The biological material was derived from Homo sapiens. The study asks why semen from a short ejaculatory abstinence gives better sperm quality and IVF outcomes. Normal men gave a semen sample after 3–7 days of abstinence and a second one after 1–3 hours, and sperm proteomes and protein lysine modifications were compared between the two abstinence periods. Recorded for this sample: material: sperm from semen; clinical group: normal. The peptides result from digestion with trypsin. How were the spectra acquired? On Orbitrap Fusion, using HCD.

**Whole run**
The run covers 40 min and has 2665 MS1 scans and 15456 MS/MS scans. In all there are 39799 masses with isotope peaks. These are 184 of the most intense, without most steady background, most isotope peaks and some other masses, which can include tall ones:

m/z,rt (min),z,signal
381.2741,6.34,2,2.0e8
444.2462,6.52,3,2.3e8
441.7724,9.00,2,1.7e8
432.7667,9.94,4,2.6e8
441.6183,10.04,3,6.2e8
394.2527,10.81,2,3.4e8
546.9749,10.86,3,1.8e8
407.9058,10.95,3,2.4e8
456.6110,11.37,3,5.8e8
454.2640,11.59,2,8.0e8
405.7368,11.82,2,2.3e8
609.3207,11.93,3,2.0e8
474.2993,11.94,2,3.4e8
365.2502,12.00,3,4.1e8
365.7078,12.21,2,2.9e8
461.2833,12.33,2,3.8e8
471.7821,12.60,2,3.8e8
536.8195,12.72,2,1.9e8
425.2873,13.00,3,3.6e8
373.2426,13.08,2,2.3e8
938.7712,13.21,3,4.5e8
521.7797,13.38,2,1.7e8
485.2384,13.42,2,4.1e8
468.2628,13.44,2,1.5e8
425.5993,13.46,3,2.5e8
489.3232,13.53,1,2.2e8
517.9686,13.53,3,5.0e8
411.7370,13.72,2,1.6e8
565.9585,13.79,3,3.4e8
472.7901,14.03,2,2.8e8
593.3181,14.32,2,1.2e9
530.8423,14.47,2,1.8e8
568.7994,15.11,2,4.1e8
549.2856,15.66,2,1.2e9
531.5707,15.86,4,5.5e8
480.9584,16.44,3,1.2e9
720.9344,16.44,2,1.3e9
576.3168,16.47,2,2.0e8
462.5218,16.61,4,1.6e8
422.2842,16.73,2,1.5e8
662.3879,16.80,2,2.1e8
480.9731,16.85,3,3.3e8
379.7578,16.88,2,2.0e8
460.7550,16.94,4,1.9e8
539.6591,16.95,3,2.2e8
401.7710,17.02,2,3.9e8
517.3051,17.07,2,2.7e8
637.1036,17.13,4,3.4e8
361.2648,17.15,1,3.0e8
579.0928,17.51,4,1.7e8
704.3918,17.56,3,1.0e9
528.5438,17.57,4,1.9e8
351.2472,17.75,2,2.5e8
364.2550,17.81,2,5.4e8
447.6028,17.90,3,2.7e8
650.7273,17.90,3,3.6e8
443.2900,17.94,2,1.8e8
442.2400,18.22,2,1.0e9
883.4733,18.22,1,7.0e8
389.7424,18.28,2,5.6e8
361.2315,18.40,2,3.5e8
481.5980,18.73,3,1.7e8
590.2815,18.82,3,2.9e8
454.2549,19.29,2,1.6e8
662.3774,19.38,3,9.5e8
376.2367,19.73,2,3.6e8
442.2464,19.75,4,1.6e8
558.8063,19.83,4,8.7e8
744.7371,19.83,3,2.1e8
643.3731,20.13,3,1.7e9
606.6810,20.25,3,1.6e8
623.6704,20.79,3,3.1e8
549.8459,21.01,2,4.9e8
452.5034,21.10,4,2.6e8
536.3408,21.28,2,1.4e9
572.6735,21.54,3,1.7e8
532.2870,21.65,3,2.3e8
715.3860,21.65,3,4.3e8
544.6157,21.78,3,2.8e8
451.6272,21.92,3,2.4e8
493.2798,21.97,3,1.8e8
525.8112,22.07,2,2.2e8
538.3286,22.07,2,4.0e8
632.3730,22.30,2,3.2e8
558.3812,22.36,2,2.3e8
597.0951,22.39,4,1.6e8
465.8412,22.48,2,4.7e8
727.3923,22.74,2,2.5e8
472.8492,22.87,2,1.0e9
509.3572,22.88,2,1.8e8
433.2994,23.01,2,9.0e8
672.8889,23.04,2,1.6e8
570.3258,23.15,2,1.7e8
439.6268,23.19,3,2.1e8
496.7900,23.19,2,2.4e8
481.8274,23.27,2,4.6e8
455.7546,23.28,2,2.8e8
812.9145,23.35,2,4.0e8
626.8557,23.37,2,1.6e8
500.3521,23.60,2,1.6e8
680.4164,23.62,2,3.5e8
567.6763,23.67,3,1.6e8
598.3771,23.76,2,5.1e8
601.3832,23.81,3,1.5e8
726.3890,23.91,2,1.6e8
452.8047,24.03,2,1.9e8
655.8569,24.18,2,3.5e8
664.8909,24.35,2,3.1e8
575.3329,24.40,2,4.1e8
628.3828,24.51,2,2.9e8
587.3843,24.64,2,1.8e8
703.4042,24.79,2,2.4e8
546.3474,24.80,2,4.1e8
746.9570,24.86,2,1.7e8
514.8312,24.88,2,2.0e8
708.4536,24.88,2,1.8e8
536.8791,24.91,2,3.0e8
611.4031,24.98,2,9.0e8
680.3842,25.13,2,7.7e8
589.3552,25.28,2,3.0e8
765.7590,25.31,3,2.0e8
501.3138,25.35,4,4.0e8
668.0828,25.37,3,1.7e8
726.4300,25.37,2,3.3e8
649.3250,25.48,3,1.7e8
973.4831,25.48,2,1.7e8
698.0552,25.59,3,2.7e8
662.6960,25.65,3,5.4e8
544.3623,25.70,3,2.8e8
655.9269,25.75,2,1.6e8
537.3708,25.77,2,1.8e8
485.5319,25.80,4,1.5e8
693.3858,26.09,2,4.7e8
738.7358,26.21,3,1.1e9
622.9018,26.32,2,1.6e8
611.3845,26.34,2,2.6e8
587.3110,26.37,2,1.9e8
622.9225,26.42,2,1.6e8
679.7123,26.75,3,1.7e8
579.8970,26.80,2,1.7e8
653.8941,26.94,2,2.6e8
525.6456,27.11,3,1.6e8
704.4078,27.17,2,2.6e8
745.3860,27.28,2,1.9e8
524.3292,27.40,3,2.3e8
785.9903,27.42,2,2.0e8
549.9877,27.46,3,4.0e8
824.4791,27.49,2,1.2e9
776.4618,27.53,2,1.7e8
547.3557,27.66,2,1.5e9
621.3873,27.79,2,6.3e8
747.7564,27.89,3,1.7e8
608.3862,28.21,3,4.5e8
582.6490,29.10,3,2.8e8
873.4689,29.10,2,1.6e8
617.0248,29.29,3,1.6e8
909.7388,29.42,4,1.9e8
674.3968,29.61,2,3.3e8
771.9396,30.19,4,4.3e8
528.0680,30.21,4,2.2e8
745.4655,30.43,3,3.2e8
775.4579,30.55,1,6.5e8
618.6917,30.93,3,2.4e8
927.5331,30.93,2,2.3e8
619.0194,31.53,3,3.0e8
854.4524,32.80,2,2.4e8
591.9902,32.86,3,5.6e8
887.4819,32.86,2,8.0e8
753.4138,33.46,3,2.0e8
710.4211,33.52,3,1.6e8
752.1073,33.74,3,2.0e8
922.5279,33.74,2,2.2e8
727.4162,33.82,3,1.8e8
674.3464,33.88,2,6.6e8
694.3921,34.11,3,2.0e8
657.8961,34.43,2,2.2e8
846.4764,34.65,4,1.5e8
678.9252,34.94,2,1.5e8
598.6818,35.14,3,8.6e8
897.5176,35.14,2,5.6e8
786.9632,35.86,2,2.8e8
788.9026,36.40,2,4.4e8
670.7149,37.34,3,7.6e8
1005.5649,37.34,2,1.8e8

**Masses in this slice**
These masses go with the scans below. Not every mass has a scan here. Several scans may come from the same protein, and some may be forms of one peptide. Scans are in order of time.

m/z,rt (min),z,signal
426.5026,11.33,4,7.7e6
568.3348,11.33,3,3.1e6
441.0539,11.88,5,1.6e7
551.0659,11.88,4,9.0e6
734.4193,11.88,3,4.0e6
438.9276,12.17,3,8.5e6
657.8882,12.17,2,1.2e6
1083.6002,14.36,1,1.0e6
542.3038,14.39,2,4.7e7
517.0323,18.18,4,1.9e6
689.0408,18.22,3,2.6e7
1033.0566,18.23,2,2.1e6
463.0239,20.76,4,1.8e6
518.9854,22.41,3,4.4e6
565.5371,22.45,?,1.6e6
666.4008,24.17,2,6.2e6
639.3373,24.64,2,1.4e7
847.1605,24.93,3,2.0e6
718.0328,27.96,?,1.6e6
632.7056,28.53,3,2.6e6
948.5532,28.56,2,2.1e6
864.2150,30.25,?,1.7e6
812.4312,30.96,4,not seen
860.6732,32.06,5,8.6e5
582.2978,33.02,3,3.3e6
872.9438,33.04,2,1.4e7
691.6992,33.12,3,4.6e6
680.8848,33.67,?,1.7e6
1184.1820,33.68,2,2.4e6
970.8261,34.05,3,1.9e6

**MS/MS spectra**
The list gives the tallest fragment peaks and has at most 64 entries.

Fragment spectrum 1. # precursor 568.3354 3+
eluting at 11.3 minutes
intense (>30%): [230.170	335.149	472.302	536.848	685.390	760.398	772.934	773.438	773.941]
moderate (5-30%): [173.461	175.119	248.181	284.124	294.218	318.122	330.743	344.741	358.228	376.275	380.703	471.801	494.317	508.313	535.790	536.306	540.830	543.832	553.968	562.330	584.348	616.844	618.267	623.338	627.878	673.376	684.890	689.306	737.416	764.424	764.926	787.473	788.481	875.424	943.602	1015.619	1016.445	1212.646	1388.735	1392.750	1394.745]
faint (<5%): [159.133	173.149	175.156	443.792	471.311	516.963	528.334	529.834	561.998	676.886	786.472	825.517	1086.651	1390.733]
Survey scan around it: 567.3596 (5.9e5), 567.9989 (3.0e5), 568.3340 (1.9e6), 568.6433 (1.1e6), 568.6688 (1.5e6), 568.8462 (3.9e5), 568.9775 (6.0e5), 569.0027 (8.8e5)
Ranked matches: {"(tmt)-QLK(tmt)DHSC(cam)K(tmt)": "secure, 99%"}
Labelled peaks: 230.170 [intact tag], 358.228 [b1], 376.275 [y1], 380.703 [y4++], 471.311 [b2], 472.302 [b4++], 536.306 [y2], 540.830 [b5++], 562.330 [precursor-H2O+++], 584.348 [b6++], 616.844 [y6++], 623.338 [y3], 760.398 [y4], 875.424 [y5], 943.602 [b4]
Further peaks fit a co-eluting peptide: (tmt)-K(tmt)TPTEAPADC(cam)R, charge 3, m/z 568.64; its peaks: 175.119 [y1], 335.149 [y2], 618.267 [y5], 689.306 [y6], 1015.619 [b5], 1016.445 [y9], 1086.651 [b6]

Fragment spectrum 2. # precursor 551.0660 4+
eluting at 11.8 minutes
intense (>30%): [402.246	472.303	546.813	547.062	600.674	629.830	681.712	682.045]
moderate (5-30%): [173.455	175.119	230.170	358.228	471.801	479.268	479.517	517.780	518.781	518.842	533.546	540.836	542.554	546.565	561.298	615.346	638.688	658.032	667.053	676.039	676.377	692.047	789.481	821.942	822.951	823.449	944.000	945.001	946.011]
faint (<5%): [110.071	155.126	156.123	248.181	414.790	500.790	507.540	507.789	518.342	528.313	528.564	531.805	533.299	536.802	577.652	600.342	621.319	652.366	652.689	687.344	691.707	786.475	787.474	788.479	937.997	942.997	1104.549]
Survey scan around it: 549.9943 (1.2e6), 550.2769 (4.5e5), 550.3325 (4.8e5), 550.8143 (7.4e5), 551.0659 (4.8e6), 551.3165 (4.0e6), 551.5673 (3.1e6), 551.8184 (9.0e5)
Compared with scan 1, the neutral mass is about 498.25 Da heavier. Recurring here: scan 1's b1, b4++ and b5++. Shifted by that mass, divided by the ion's charge: scan 1's y4++ to 629.830 (y8++ here).
Ranked matches: {"(tmt)-QLK(tmt)DHSC(cam)K(tmt)DNIR": "secure, 99%"}
Labelled peaks: 110.071 [immonium H], 175.119 [y1], 230.170 [intact tag], 358.228 [b1], 402.246 [y3], 414.790 [b3++], 472.303 [b4++], 517.780 [y6++], 540.836 [b5++], 546.565 [precursor-H2O++++], 546.813 [precursor-NH3++++], 547.062 [precursor-NH3++++ isotope], 561.298 [y7++], 577.652 [y10+++], 600.674 [b9+++], 615.346 [y11+++], 621.319 [y8-NH3++], 629.830 [y8++], 638.688 [b10+++], 676.377 [b11+++], 687.344 [y9++]

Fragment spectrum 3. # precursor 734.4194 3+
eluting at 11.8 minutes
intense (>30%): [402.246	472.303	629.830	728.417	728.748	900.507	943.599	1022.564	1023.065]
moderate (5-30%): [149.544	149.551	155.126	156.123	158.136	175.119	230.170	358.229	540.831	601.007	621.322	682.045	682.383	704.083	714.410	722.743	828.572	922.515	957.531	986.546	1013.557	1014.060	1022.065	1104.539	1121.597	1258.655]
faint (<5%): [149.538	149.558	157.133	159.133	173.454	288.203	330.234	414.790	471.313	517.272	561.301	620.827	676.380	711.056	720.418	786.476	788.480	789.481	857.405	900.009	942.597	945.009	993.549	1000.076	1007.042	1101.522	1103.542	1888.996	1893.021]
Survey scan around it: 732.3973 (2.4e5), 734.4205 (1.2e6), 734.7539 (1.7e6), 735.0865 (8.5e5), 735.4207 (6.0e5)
The same neutral mass as scan 2, in a different charge state and at about the same time. Shared peaks include scan 2's b1, b3++, b4++, b5++, y1, y3, y7++ and y8++.
Ranked matches: {"(tmt)-QLK(tmt)DHSC(cam)K(tmt)DNIR": "secure, 99%"}
Labelled peaks: 175.119 [y1], 230.170 [intact tag], 288.203 [y2], 330.234 [a1], 358.229 [b1], 402.246 [y3], 414.790 [b3++], 471.313 [b2], 472.303 [b4++], 517.272 [y4], 540.831 [b5++], 561.301 [y7++], 620.827 [y8-H2O++], 621.322 [y8-NH3++], 629.830 [y8++], 728.417 [precursor-H2O+++], 728.748 [precursor-NH3+++], 828.572 [b3], 900.507 [b9++], 922.515 [y11++], 943.599 [b4], 957.531 [b10++], 1121.597 [y7], 1258.655 [y8]

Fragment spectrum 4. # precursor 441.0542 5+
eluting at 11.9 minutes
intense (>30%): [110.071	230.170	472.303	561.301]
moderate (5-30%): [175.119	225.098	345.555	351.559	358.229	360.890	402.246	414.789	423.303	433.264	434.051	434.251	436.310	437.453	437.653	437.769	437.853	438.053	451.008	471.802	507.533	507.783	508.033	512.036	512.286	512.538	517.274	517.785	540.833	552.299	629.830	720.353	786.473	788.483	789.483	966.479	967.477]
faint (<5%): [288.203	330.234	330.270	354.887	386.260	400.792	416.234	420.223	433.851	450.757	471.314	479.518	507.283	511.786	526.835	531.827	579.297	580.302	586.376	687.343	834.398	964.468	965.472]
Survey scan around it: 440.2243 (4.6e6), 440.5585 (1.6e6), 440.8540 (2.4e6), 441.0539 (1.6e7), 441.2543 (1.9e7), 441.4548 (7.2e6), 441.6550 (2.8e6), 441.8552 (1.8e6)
Same neutral mass as scan 2, in a different charge state and at about the same time. The peaks in common include scan 2's b4++, b5++, y1, y3, y6++, y7++, y8++ and y9++.
Ranked matches: {"(tmt)-QLK(tmt)DHSC(cam)K(tmt)DNIR": "secure, 99%"}
Labelled peaks: 110.071 [immonium H], 175.119 [y1], 225.098 [internal-HS], 230.170 [intact tag], 288.203 [y2], 330.234 [a1], 358.229 [b1], 360.890 [b5+++], 402.246 [y3], 414.789 [b3++], 420.223 [y8+++], 437.453 [precursor-H2O^5], 437.653 [precursor-NH3^5], 437.769 [y5++], 437.853 [precursor-NH3^5 isotope], 438.053 [precursor-NH3^5 2nd isotope], 471.314 [b2], 472.303 [b4++], 517.274 [y4], 517.785 [y6++], 531.827 [b5-H2O++], 540.833 [b5++], 552.299 [y7-H2O++], 561.301 [y7++], 586.376 [internal-LK(tmt)D], 629.830 [y8++], 687.343 [y9++], 720.353 [internal-SC(cam)K(tmt)D]

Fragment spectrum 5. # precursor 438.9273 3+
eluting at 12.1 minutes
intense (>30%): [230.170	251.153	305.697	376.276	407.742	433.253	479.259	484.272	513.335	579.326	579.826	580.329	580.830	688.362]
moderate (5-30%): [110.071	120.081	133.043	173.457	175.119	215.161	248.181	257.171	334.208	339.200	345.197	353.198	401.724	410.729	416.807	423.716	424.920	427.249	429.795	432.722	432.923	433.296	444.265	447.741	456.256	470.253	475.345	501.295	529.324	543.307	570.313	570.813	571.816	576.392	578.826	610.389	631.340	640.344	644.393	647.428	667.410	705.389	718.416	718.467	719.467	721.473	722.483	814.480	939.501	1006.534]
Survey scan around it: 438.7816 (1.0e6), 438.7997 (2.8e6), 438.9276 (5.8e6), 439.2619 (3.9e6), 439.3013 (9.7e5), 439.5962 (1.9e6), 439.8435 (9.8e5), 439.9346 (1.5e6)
Ranked matches: {"(tmt)-RDFGPHK(tmt)": "secure, 98%"}
Labelled peaks: 110.071 [immonium H], 120.081 [immonium F], 230.170 [intact tag], 251.153 [b2++], 257.171 [y2++], 305.697 [y3++], 334.208 [y4++], 353.198 [b4++], 376.276 [y1], 401.724 [b5++], 407.742 [y5++], 432.923 [precursor-H2O+++], 433.253 [precursor-NH3+++], 470.253 [b6++], 484.272 [b2-NH3], 501.295 [b2], 513.335 [y2], 610.389 [y3], 631.340 [b3-NH3], 667.410 [y4], 688.362 [b4-NH3], 705.389 [b4], 814.480 [y5], 939.501 [b6]

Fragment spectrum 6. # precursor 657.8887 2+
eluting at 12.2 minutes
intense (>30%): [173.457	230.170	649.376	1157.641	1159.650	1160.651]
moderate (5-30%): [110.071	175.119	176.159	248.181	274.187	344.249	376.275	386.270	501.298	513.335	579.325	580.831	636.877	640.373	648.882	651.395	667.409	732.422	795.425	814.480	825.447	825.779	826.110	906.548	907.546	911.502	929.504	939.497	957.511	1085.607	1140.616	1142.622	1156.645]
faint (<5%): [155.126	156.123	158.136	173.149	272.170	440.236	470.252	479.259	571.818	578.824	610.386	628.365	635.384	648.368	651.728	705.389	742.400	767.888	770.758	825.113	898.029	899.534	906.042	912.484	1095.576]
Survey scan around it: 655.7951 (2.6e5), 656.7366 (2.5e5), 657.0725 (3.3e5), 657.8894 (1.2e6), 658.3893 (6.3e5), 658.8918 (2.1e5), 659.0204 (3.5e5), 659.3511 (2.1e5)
The same neutral mass as scan 5, in a different charge state and at about the same time. Recurring here: that scan's b4, b6, b6++, y1, y2, y3, y4 and y5.
Ranked matches: {"(tmt)-RDFGPHK(tmt)": "secure, 99%"}
Labelled peaks: 110.071 [immonium H], 230.170 [intact tag], 376.275 [y1], 386.270 [b1], 470.252 [b6++], 501.298 [b2], 513.335 [y2], 610.386 [y3], 648.368 [b3], 648.882 [precursor-H2O++], 649.376 [precursor-NH3++], 667.409 [y4], 705.389 [b4], 814.480 [y5], 911.502 [y6-H2O], 912.484 [y6-NH3], 929.504 [y6], 939.497 [b6]
Further peaks fit a co-eluting peptide: (tmt)-GFQVAPEHHNDHK(tmt), charge 3, m/z 658.68; its peaks: 628.365 [y3], 732.422 [b5], 742.400 [y4], 1095.576 [b8]

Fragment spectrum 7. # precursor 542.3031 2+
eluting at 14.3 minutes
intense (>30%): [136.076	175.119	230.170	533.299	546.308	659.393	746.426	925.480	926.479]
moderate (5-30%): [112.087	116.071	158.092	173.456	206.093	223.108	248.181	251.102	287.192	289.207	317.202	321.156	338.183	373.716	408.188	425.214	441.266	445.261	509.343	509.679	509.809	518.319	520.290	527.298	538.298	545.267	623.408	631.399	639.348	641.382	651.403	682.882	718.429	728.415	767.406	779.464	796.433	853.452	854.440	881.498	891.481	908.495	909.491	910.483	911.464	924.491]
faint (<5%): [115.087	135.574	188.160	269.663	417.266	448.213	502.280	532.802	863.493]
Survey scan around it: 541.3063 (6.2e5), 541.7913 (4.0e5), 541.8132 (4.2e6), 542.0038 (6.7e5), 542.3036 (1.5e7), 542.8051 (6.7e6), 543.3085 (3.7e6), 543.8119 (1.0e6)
Ranked matches: {"(tmt)-SQTLSYR": "secure, 99%"}
Labelled peaks: 112.087 [immonium R-NH3], 136.076 [immonium Y], 158.092 [y1-NH3], 175.119 [y1], 223.108 [internal-SY-CO], 230.170 [intact tag], 251.102 [internal-SY], 289.207 [a1], 317.202 [b1], 321.156 [y2-NH3], 338.183 [y2], 408.188 [y3-NH3], 417.266 [a2], 425.214 [y3], 445.261 [b2], 518.319 [a3], 520.290 [y4-H2O], 533.299 [precursor-H2O++], 538.298 [y4], 546.308 [b3], 631.399 [a4], 639.348 [y5], 641.382 [b4-H2O], 659.393 [b4], 718.429 [a5], 728.415 [b5-H2O], 746.426 [b5], 767.406 [y6], 881.498 [a6], 891.481 [b6-H2O], 909.491 [b6]

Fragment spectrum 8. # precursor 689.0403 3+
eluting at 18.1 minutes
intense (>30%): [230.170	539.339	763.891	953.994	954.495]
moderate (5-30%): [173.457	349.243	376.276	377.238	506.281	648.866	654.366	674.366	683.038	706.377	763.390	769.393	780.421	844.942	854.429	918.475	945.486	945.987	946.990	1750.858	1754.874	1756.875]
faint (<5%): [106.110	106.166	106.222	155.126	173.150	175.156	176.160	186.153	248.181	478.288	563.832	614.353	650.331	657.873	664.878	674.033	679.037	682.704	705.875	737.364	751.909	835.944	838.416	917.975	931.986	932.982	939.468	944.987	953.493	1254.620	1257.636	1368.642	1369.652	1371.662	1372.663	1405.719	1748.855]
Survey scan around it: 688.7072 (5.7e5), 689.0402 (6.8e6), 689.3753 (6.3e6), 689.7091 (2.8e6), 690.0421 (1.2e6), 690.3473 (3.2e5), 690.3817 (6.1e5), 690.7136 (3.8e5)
Ranked matches: {"(tmt)-FEGSSTTK(tmt)DDYK(tmt)": "secure, 99%"}
Labelled peaks: 230.170 [intact tag], 349.243 [a1], 376.276 [y1], 377.238 [b1], 478.288 [a2], 506.281 [b2], 539.339 [y2], 563.832 [y5++], 614.353 [y6++], 648.866 [b8++], 650.331 [b4], 654.366 [y3], 664.878 [y7++], 683.038 [precursor-H2O+++], 706.377 [b9++], 737.364 [b5], 751.909 [y9++], 763.891 [b10++], 769.393 [y4], 780.421 [y10++], 838.416 [b6], 844.942 [y11++], 939.468 [b7]

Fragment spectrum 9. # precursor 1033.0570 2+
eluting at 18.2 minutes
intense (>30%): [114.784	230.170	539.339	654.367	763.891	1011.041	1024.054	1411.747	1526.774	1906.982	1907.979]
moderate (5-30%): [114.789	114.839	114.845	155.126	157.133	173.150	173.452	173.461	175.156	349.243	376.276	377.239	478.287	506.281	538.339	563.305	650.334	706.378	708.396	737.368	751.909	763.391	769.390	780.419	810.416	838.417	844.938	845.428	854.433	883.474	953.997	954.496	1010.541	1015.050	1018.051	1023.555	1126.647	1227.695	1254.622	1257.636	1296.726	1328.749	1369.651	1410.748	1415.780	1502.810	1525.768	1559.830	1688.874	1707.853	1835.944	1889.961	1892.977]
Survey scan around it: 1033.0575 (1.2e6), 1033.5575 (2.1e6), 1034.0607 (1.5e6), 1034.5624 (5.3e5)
The same neutral mass as scan 8, at another charge and at about the same time. Shared peaks include scan 8's b10++, y1, y2, y3, y4, y9++, y10++ and y11++.
Ranked matches: {"(tmt)-FEGSSTTK(tmt)DDYK(tmt)": "secure, 99%"}
Labelled peaks: 230.170 [intact tag], 349.243 [a1], 376.276 [y1], 377.239 [b1], 478.287 [a2], 506.281 [b2], 539.339 [y2], 563.305 [b3], 650.334 [b4], 654.367 [y3], 706.378 [b9++], 708.396 [y8++], 737.368 [b5], 751.909 [y9++], 763.891 [b10++], 769.390 [y4], 780.419 [y10++], 810.416 [a6], 838.417 [b6], 844.938 [y11++], 845.428 [b11++], 1024.054 [precursor-H2O++], 1126.647 [y5], 1227.695 [y6], 1296.726 [b8], 1328.749 [y7], 1411.747 [b9], 1415.780 [y8], 1502.810 [y9], 1526.774 [b10], 1559.830 [y10], 1688.874 [y11]

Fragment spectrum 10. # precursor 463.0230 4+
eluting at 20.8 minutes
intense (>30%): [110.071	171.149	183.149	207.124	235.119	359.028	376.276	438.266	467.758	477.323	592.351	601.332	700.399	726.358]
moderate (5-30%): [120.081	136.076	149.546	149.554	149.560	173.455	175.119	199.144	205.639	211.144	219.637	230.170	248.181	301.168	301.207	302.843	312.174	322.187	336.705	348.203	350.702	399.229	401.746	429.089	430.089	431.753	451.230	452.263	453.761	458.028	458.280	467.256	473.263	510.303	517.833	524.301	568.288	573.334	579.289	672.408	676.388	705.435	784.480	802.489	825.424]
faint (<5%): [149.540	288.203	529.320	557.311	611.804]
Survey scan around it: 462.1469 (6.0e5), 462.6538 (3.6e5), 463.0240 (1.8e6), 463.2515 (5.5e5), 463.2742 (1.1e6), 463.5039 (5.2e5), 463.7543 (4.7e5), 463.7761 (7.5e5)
Ranked matches: {"(tmt)-AHYVPHLPIN(deam)TK(tmt)": "secure, 99%"}
Labelled peaks: 110.071 [immonium H], 136.076 [immonium Y], 183.149 [internal-LP-CO], 207.124 [internal-PH-CO], 211.144 [internal-LP], 219.637 [b2++], 230.170 [intact tag], 235.119 [internal-PH], 301.168 [b3++], 301.207 [b1], 312.174 [b6+++], 348.203 [internal-PHL], 350.702 [b4++], 376.276 [y1], 399.229 [b5++], 401.746 [y5++], 438.266 [b2], 467.758 [b6++], 477.323 [y2], 524.301 [b7++], 573.334 [a3], 592.351 [y3], 601.332 [b3], 700.399 [b4], 705.435 [y4], 784.480 [y5-H2O], 802.489 [y5]

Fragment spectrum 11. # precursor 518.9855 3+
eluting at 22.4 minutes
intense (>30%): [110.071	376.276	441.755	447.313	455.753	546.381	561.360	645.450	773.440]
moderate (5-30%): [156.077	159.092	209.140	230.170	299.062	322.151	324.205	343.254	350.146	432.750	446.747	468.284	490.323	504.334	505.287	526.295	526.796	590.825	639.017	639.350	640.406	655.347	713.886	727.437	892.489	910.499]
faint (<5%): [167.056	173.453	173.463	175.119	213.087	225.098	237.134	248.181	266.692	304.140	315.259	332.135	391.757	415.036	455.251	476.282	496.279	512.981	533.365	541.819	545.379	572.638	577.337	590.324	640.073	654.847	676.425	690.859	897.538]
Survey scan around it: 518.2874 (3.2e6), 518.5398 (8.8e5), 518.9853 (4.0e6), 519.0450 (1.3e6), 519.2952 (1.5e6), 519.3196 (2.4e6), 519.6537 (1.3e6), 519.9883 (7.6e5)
Ranked matches: {"(tmt)-IFAPN(deam)HVVAK(tmt)": "secure, 99%"}
Labelled peaks: 110.071 [immonium H], 209.140 [internal-HV-CO], 213.087 [internal-PN(deam)], 230.170 [intact tag], 237.134 [internal-HV], 315.259 [a1], 343.254 [b1], 350.146 [internal-PN(deam)H], 376.276 [y1], 391.757 [y5++], 446.747 [b6-H2O++], 447.313 [y2], 455.753 [b6++], 490.323 [b2], 496.279 [b7-H2O++], 505.287 [b7++], 512.981 [precursor-H2O+++], 533.365 [a3], 546.381 [y3], 561.360 [b3], 640.406 [b4-H2O], 645.450 [y4], 773.440 [b5], 892.489 [b6-H2O], 897.538 [y6], 910.499 [b6]

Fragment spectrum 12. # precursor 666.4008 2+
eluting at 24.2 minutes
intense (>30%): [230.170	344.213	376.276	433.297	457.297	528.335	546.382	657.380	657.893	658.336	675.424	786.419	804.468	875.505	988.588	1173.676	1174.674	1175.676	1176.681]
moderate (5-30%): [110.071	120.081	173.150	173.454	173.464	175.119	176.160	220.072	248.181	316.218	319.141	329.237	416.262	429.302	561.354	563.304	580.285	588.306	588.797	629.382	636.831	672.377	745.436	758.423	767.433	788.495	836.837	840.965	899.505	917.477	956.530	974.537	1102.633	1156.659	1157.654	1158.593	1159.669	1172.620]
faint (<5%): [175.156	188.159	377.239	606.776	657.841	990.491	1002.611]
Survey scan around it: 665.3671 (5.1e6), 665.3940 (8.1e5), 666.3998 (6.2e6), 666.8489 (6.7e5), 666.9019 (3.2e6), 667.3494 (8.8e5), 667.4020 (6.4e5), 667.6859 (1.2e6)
Ranked matches: {"(tmt)-NLAEELGK(tmt)": "secure, 99%"}
Labelled peaks: 230.170 [intact tag], 316.218 [a1], 344.213 [b1], 376.276 [y1], 429.302 [a2], 433.297 [y2], 457.297 [b2], 528.335 [b3], 546.382 [y3], 629.382 [a4], 657.380 [b4], 657.893 [precursor-NH3++], 675.424 [y4], 758.423 [a5], 786.419 [b5], 804.468 [y5], 875.505 [y6], 899.505 [b6], 956.530 [b7], 988.588 [y7]

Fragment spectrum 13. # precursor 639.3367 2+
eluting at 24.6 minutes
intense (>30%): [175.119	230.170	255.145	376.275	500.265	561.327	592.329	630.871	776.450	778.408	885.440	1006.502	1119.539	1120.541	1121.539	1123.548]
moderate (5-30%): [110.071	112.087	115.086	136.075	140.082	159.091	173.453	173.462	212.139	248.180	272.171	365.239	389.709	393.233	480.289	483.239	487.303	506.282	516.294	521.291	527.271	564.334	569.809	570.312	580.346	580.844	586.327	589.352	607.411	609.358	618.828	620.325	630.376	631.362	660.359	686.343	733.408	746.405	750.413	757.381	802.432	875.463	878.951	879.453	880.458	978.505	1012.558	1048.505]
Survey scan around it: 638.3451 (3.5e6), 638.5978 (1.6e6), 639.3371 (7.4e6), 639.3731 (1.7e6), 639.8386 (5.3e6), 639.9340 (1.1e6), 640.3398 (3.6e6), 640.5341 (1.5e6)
Ranked matches: {"(tmt)-YQAWPMPR": "secure, 99%"}
Labelled peaks: 112.087 [immonium R-NH3], 136.075 [immonium Y], 159.091 [immonium W], 175.119 [y1], 230.170 [intact tag], 255.145 [y2-NH3], 272.171 [y2], 365.239 [a1], 393.233 [b1], 483.239 [y4-NH3], 500.265 [y4], 521.291 [b2], 564.334 [a3], 592.329 [b3], 686.343 [y5], 750.413 [a4], 757.381 [y6], 778.408 [b4], 875.463 [b5], 885.440 [y7], 978.505 [a6], 1006.502 [b6]

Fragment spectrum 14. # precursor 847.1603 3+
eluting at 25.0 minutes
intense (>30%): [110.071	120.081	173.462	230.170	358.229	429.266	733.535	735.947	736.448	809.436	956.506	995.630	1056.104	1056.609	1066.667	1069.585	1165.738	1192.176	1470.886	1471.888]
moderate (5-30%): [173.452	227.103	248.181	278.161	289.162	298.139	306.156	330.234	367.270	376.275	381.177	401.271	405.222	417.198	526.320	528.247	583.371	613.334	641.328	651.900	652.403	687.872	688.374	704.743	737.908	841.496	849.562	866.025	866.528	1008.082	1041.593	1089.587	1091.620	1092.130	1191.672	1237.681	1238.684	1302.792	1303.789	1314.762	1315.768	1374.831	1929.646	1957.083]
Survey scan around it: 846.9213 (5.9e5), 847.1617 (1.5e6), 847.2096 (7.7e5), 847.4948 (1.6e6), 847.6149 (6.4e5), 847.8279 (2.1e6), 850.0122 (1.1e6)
Ranked matches: {"(tmt)-QAPPADFIPAHVAFDK(tmt)K(tmt)": "secure, 99%"}
Labelled peaks: 110.071 [immonium H], 120.081 [immonium F], 230.170 [intact tag], 306.156 [internal-PAH], 330.234 [a1], 358.229 [b1], 367.270 [y2++], 376.275 [y1], 381.177 [internal-PPAD], 401.271 [a2], 405.222 [internal-PAHV], 429.266 [b2], 526.320 [b3], 528.247 [internal-PPADF], 583.371 [y6++], 641.328 [internal-PPADFI], 651.900 [y7++], 687.872 [b11++], 688.374 [b11++ isotope], 733.535 [y2], 735.947 [y9++], 736.448 [y9++ isotope], 809.436 [b6], 866.025 [y11++], 866.528 [y11++ isotope], 956.506 [b7], 995.630 [y4], 1041.593 [a8], 1056.104 [y15++], 1056.609 [y15++ isotope], 1066.667 [y5], 1069.585 [b8], 1091.620 [y16++], 1092.130 [y16++ isotope], 1165.738 [y6], 1237.681 [b10], 1302.792 [y7], 1303.789 [y7 isotope], 1470.886 [y9], 1471.888 [y9 isotope]

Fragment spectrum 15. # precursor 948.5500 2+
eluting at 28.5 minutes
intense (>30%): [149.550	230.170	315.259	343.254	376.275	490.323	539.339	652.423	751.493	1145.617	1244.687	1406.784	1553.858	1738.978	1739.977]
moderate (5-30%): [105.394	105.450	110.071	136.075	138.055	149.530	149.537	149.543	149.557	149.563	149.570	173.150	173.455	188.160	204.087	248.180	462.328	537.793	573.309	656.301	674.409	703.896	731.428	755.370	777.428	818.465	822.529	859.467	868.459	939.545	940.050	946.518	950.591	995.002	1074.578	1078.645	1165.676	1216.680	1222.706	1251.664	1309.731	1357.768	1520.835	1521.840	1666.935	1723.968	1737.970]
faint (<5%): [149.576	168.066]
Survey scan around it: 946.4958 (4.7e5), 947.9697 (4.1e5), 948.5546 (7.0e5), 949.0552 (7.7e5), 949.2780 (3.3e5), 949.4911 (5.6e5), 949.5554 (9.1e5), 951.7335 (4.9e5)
Ranked matches: {"(tmt)-LFPSGSQQAVLYK(tmt)": "secure, 99%"}
Labelled peaks: 136.075 [immonium Y], 230.170 [intact tag], 315.259 [a1], 343.254 [b1], 376.275 [y1], 462.328 [a2], 490.323 [b2], 539.339 [y2], 652.423 [y3], 674.409 [b4], 703.896 [y11++], 731.428 [b5], 751.493 [y4], 777.428 [y12++], 818.465 [b6], 822.529 [y5], 939.545 [precursor-H2O++], 940.050 [precursor-H2O++ isotope], 946.518 [b7], 950.591 [y6], 1074.578 [b8], 1078.645 [y7], 1145.617 [b9], 1165.676 [y8], 1222.706 [y9], 1244.687 [b10], 1309.731 [y10], 1357.768 [b11], 1406.784 [y11], 1520.835 [b12], 1521.840 [b12 isotope], 1553.858 [y12]

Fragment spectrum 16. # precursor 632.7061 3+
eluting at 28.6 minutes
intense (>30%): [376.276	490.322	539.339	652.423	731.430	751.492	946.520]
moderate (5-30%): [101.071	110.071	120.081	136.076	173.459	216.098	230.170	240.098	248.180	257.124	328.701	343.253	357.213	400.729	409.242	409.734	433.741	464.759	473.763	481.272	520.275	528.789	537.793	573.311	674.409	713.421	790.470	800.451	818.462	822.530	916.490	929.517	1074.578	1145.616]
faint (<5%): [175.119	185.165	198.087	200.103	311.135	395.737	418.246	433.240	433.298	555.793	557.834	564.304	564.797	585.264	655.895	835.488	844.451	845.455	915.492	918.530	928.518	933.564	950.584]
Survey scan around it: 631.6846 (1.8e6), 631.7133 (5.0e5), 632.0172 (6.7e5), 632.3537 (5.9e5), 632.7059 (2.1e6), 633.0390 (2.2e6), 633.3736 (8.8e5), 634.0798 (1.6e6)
Same neutral mass as scan 15, in a different charge state and at about the same time. Recurring here: that scan's b8, b9, y1, y2, y3, y4, y5 and y6.
Ranked matches: {"(tmt)-LFPSGSQQAVLYK(tmt)": "secure, 99%"}
Labelled peaks: 101.071 [immonium Q], 120.081 [immonium F], 136.076 [immonium Y], 198.087 [internal-SQ-H2O], 200.103 [internal-QA], 216.098 [internal-SQ], 230.170 [intact tag], 257.124 [internal-QQ], 343.253 [b1], 376.276 [y1], 490.322 [b2], 539.339 [y2], 585.264 [internal-PSGSQQ], 652.423 [y3], 674.409 [b4], 713.421 [b5-H2O], 731.430 [b5], 751.492 [y4], 790.470 [a6], 800.451 [b6-H2O], 818.462 [b6], 822.530 [y5], 918.530 [a7], 928.518 [b7-H2O], 933.564 [y6-NH3], 946.520 [b7], 950.584 [y6], 1074.578 [b8], 1145.616 [b9]

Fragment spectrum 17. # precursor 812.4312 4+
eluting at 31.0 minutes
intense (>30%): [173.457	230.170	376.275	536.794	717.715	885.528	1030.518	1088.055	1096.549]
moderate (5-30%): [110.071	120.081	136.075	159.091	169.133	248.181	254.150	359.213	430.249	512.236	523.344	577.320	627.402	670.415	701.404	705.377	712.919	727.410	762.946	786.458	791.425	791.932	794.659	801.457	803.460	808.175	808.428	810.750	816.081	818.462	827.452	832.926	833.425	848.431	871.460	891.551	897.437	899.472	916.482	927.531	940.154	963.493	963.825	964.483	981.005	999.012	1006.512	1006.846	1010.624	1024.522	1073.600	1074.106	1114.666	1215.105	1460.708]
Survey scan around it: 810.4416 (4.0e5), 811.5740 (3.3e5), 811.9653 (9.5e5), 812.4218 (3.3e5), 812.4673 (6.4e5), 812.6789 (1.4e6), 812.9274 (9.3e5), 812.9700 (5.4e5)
Ranked matches: {"(tmt)-EAFQIYDK(tmt)EASGYVDRDMFFK(tmt)": "probable, 90%"}
Labelled peaks: 120.081 [immonium F], 136.075 [immonium Y], 230.170 [intact tag], 359.213 [b1], 376.275 [y1], 430.249 [b2], 523.344 [y2], 536.794 [y6++], 577.320 [b3], 670.415 [y3], 705.377 [b4], 717.715 [y14+++], 727.410 [b8++], 791.932 [b9++], 801.457 [y4], 808.175 [precursor-NH3++++], 808.428 [precursor-NH3++++ isotope], 816.081 [b17+++], 818.462 [b5], 827.452 [b10++], 832.926 [y12++], 833.425 [y12++ isotope], 897.437 [y13++], 899.472 [b12++], 916.482 [y5], 963.493 [y20+++], 963.825 [y20+++ isotope], 981.005 [b13++], 1088.055 [b15++], 1096.549 [b7], 1215.105 [y16++]

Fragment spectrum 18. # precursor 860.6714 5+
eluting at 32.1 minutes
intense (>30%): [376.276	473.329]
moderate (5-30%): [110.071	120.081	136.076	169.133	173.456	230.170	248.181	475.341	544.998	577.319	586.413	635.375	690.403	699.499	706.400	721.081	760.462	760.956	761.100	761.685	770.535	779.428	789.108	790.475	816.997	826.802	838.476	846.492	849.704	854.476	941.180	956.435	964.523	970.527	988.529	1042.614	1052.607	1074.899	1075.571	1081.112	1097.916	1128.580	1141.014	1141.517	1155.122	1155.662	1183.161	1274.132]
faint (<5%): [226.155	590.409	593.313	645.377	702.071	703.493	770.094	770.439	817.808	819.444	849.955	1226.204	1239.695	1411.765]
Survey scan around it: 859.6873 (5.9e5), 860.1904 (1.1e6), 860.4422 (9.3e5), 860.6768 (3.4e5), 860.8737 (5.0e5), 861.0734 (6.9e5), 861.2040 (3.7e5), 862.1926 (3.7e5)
Ranked matches: {"(tmt)-REPPPVK(tmt)QELPPYNGFGLVEDSAQNC(cam)FALIPK(tmt) at M+1": "probable, 85%"}
Labelled peaks: 120.081 [immonium F], 136.076 [immonium Y], 230.170 [intact tag], 376.276 [y1], 473.329 [y2], 544.998 [b10+++], 586.413 [y3], 699.499 [y4], 702.071 [b14+++], 721.081 [b15+++], 770.094 [b16+++], 770.535 [y5], 789.108 [b17+++], 816.997 [b10++], 826.802 [b18+++], 941.180 [b21+++], 1052.607 [b14++], 1081.112 [b15++], 1183.161 [b17++], 1239.695 [b18++]

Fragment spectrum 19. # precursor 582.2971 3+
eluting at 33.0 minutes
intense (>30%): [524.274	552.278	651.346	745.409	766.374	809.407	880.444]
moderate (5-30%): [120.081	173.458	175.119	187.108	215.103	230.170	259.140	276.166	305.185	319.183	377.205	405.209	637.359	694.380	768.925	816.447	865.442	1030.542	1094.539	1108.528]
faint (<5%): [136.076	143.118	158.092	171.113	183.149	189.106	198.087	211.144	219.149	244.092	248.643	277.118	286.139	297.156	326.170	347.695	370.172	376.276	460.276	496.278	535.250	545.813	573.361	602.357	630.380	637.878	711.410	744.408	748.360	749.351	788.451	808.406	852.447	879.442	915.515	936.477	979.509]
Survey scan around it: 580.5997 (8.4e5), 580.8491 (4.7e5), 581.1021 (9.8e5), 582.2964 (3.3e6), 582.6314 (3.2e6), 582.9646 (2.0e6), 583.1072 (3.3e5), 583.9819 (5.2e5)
Ranked matches: {"(tmt)-M(ox)FLGDAVDVFETR": "secure, 99%"}
Labelled peaks: 120.081 [immonium F], 143.118 [internal-LG-CO], 158.092 [y1-NH3], 171.113 [internal-LG], 175.119 [y1], 187.108 [internal-VD-CO], 215.103 [internal-VD], 230.170 [intact tag], 244.092 [internal-GDA], 259.140 [y2-NH3], 276.166 [y2], 277.118 [internal-FE], 286.139 [internal-LGD], 377.205 [b1], 405.209 [y3], 460.276 [b2-CH4SO], 496.278 [a2], 524.274 [b2], 535.250 [y4-NH3], 552.278 [y4], 573.361 [b3-CH4SO], 630.380 [b4-CH4SO], 637.359 [b3], 651.346 [y5], 694.380 [b4], 745.409 [b5-CH4SO], 748.360 [y6-H2O], 749.351 [y6-NH3], 766.374 [y6], 809.407 [b5], 816.447 [b6-CH4SO], 852.447 [a6], 865.442 [y7], 880.444 [b6], 915.515 [b7-CH4SO], 936.477 [y8], 979.509 [b7], 1030.542 [b8-CH4SO], 1094.539 [b8], 1108.528 [y10]

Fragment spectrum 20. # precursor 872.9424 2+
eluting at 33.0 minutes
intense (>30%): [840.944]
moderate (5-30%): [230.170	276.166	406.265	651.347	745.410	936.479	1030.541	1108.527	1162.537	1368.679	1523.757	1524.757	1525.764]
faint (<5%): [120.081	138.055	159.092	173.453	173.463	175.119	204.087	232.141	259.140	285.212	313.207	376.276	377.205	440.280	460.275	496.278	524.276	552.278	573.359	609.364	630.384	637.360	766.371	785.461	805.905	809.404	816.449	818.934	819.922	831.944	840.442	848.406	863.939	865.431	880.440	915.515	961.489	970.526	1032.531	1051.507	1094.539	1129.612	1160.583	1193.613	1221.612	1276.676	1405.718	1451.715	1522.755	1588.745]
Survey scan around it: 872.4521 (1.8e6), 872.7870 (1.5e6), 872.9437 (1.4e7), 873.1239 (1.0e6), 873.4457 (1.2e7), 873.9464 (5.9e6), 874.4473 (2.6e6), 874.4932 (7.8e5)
The same neutral mass as scan 19, at another charge and at about the same time. The peaks in common include that scan's b8, y1, y2, y4, y5, y6, y8 and y10.
Ranked matches: {"(tmt)-M(ox)FLGDAVDVFETR": "secure, 99%"}
Labelled peaks: 120.081 [immonium F], 175.119 [y1], 230.170 [intact tag], 259.140 [y2-NH3], 276.166 [y2], 377.205 [b1], 460.275 [b2-CH4SO], 496.278 [a2], 524.276 [b2], 552.278 [y4], 573.359 [b3-CH4SO], 609.364 [a3], 630.384 [b4-CH4SO], 637.360 [b3], 651.347 [y5], 745.410 [b5-CH4SO], 766.371 [y6], 809.404 [b5], 816.449 [b6-CH4SO], 840.944 [precursor-CH4SO++], 863.939 [precursor-H2O++], 880.440 [b6], 915.515 [b7-CH4SO], 936.479 [y8], 1030.541 [b8-CH4SO], 1051.507 [y9], 1094.539 [b8], 1108.527 [y10], 1129.612 [b9-CH4SO], 1193.613 [b9], 1221.612 [y11], 1276.676 [b10-CH4SO], 1368.679 [y12], 1405.718 [b11-CH4SO], 1451.715 [b11-H2O]

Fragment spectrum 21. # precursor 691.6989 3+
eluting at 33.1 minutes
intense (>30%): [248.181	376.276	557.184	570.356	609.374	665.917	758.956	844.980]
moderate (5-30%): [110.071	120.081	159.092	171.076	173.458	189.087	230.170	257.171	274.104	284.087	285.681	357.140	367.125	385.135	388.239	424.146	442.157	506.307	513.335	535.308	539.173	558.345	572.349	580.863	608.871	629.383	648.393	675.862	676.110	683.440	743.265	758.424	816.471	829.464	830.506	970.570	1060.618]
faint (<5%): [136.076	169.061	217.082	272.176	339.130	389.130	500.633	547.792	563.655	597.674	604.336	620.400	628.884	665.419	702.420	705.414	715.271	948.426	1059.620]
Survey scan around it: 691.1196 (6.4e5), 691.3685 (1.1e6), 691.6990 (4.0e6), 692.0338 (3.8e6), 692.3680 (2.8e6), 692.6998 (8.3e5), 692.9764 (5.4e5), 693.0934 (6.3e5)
Ranked matches: not identified

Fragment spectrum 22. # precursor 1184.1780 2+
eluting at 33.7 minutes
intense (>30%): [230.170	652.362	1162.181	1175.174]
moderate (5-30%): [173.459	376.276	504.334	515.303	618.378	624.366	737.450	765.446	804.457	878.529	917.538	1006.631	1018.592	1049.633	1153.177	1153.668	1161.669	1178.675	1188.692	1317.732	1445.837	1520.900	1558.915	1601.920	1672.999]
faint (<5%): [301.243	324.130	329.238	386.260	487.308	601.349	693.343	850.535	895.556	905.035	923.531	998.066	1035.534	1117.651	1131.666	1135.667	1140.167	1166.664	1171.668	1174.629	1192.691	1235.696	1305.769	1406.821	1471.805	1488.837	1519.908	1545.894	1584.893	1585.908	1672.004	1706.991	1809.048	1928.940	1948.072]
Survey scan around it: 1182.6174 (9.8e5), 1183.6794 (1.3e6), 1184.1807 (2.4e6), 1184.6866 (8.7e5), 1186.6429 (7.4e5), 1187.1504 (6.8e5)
Ranked matches: no confident match

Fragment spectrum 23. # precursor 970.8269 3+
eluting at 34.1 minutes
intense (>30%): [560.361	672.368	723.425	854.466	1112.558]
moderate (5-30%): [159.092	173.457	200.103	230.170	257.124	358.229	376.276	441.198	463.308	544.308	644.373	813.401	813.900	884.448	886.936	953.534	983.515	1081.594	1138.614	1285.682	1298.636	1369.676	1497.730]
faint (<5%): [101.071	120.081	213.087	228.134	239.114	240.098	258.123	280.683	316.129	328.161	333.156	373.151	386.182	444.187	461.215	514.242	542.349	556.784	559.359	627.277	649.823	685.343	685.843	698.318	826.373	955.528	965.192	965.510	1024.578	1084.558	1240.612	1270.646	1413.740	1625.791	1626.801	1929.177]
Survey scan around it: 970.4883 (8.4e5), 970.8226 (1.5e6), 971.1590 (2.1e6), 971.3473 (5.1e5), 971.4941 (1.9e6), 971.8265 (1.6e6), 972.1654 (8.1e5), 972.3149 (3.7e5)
Ranked matches: {"(tmt)-QWQPDVEWAQQFGGAVMYPSK(tmt)": "secure, 99%"}
Labelled peaks: 101.071 [immonium Q], 120.081 [immonium F], 159.092 [immonium W], 200.103 [internal-AQ], 213.087 [internal-PD], 228.134 [internal-GAV], 230.170 [intact tag], 257.124 [internal-QQ], 258.123 [internal-WA], 280.683 [y3++], 316.129 [internal-EW], 328.161 [internal-AQQ], 333.156 [internal-QFG], 358.229 [b1], 376.276 [y1], 386.182 [internal-WAQ], 441.198 [internal-PDVE], 461.215 [internal-QQFG], 463.308 [y2], 514.242 [internal-WAQQ], 542.349 [y3-H2O], 544.308 [b2], 560.361 [y3], 627.277 [internal-PDVEW], 644.373 [a3], 672.368 [b3], 698.318 [internal-PDVEWA], 723.425 [y4], 854.466 [y5], 884.448 [b5], 953.534 [y6], 965.510 [b6-H2O], 983.515 [b6], 1024.578 [y7], 1081.594 [y8], 1084.558 [a7], 1112.558 [b7], 1138.614 [y9], 1270.646 [a8], 1285.682 [y10], 1298.636 [b8], 1369.676 [b9], 1413.740 [y11], 1497.730 [b10], 1625.791 [b11], 1626.801 [b11 isotope]

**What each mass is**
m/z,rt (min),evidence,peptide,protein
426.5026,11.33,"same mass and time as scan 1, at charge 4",(tmt)-QLK(tmt)DHSC(cam)K(tmt),EFHC1
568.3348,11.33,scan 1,(tmt)-QLK(tmt)DHSC(cam)K(tmt),EFHC1
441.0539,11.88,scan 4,(tmt)-QLK(tmt)DHSC(cam)K(tmt)DNIR,EFHC1
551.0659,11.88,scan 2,(tmt)-QLK(tmt)DHSC(cam)K(tmt)DNIR,EFHC1
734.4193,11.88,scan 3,(tmt)-QLK(tmt)DHSC(cam)K(tmt)DNIR,EFHC1
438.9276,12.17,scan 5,(tmt)-RDFGPHK(tmt),SAXO1
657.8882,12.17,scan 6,(tmt)-RDFGPHK(tmt),SAXO1
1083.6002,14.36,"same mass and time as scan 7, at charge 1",(tmt)-SQTLSYR,EFHC1
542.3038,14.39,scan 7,(tmt)-SQTLSYR,EFHC1
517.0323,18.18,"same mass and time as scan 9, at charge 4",(tmt)-FEGSSTTK(tmt)DDYK(tmt),SAXO1
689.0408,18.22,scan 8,(tmt)-FEGSSTTK(tmt)DDYK(tmt),SAXO1
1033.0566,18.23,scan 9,(tmt)-FEGSSTTK(tmt)DDYK(tmt),SAXO1
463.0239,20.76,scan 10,(tmt)-AHYVPHLPIN(deam)TK(tmt),SAXO1
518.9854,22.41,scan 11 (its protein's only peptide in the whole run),(tmt)-IFAPN(deam)HVVAK(tmt),RPL18A (rests on one peptide)
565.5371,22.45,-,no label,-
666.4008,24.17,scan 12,(tmt)-NLAEELGK(tmt),PDILT
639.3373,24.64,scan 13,(tmt)-YQAWPMPR,SAXO1
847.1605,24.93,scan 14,(tmt)-QAPPADFIPAHVAFDK(tmt)K(tmt),EFHC1
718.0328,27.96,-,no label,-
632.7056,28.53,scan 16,(tmt)-LFPSGSQQAVLYK(tmt),PDILT
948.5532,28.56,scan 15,(tmt)-LFPSGSQQAVLYK(tmt),PDILT
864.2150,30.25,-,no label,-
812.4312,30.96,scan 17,(tmt)-EAFQIYDK(tmt)EASGYVDRDMFFK(tmt),EFHC1
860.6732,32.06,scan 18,(tmt)-REPPPVK(tmt)QELPPYNGFGLVEDSAQNC(cam)FALIPK(tmt) at M+1,EFHC1
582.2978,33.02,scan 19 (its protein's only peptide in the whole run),(tmt)-M(ox)FLGDAVDVFETR,NUP58 (rests on one peptide)
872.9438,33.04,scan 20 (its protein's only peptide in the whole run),(tmt)-M(ox)FLGDAVDVFETR,NUP58 (rests on one peptide)
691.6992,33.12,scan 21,no label,-
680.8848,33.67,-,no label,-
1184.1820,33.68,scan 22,no label,-
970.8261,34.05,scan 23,(tmt)-QWQPDVEWAQQFGGAVMYPSK(tmt),NDUFS2

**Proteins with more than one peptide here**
- Scans 1, 2, 3, 4, 7, 14, 17 and 18: 6 peptides of EF-hand domain-containing protein 1 (EFHC1, Q5JVL4). These scans cover residues 28-34, 79-95, 372-403 and 569-601 of its 640 residues.
- Scans 5, 6, 8, 9, 10 and 13: 4 peptides of Stabilizer of axonemal microtubules 1 (SAXO1, Q8IYX7). These scans cover residues 74-80, 278-285, 334-345 and 376-387 of its 474 residues.
- Scans 12, 15 and 16: 2 peptides of Protein disulfide-isomerase-like protein of the testis (PDILT, Q8N807). These scans cover residues 77-84 and 465-477 of its 584 residues.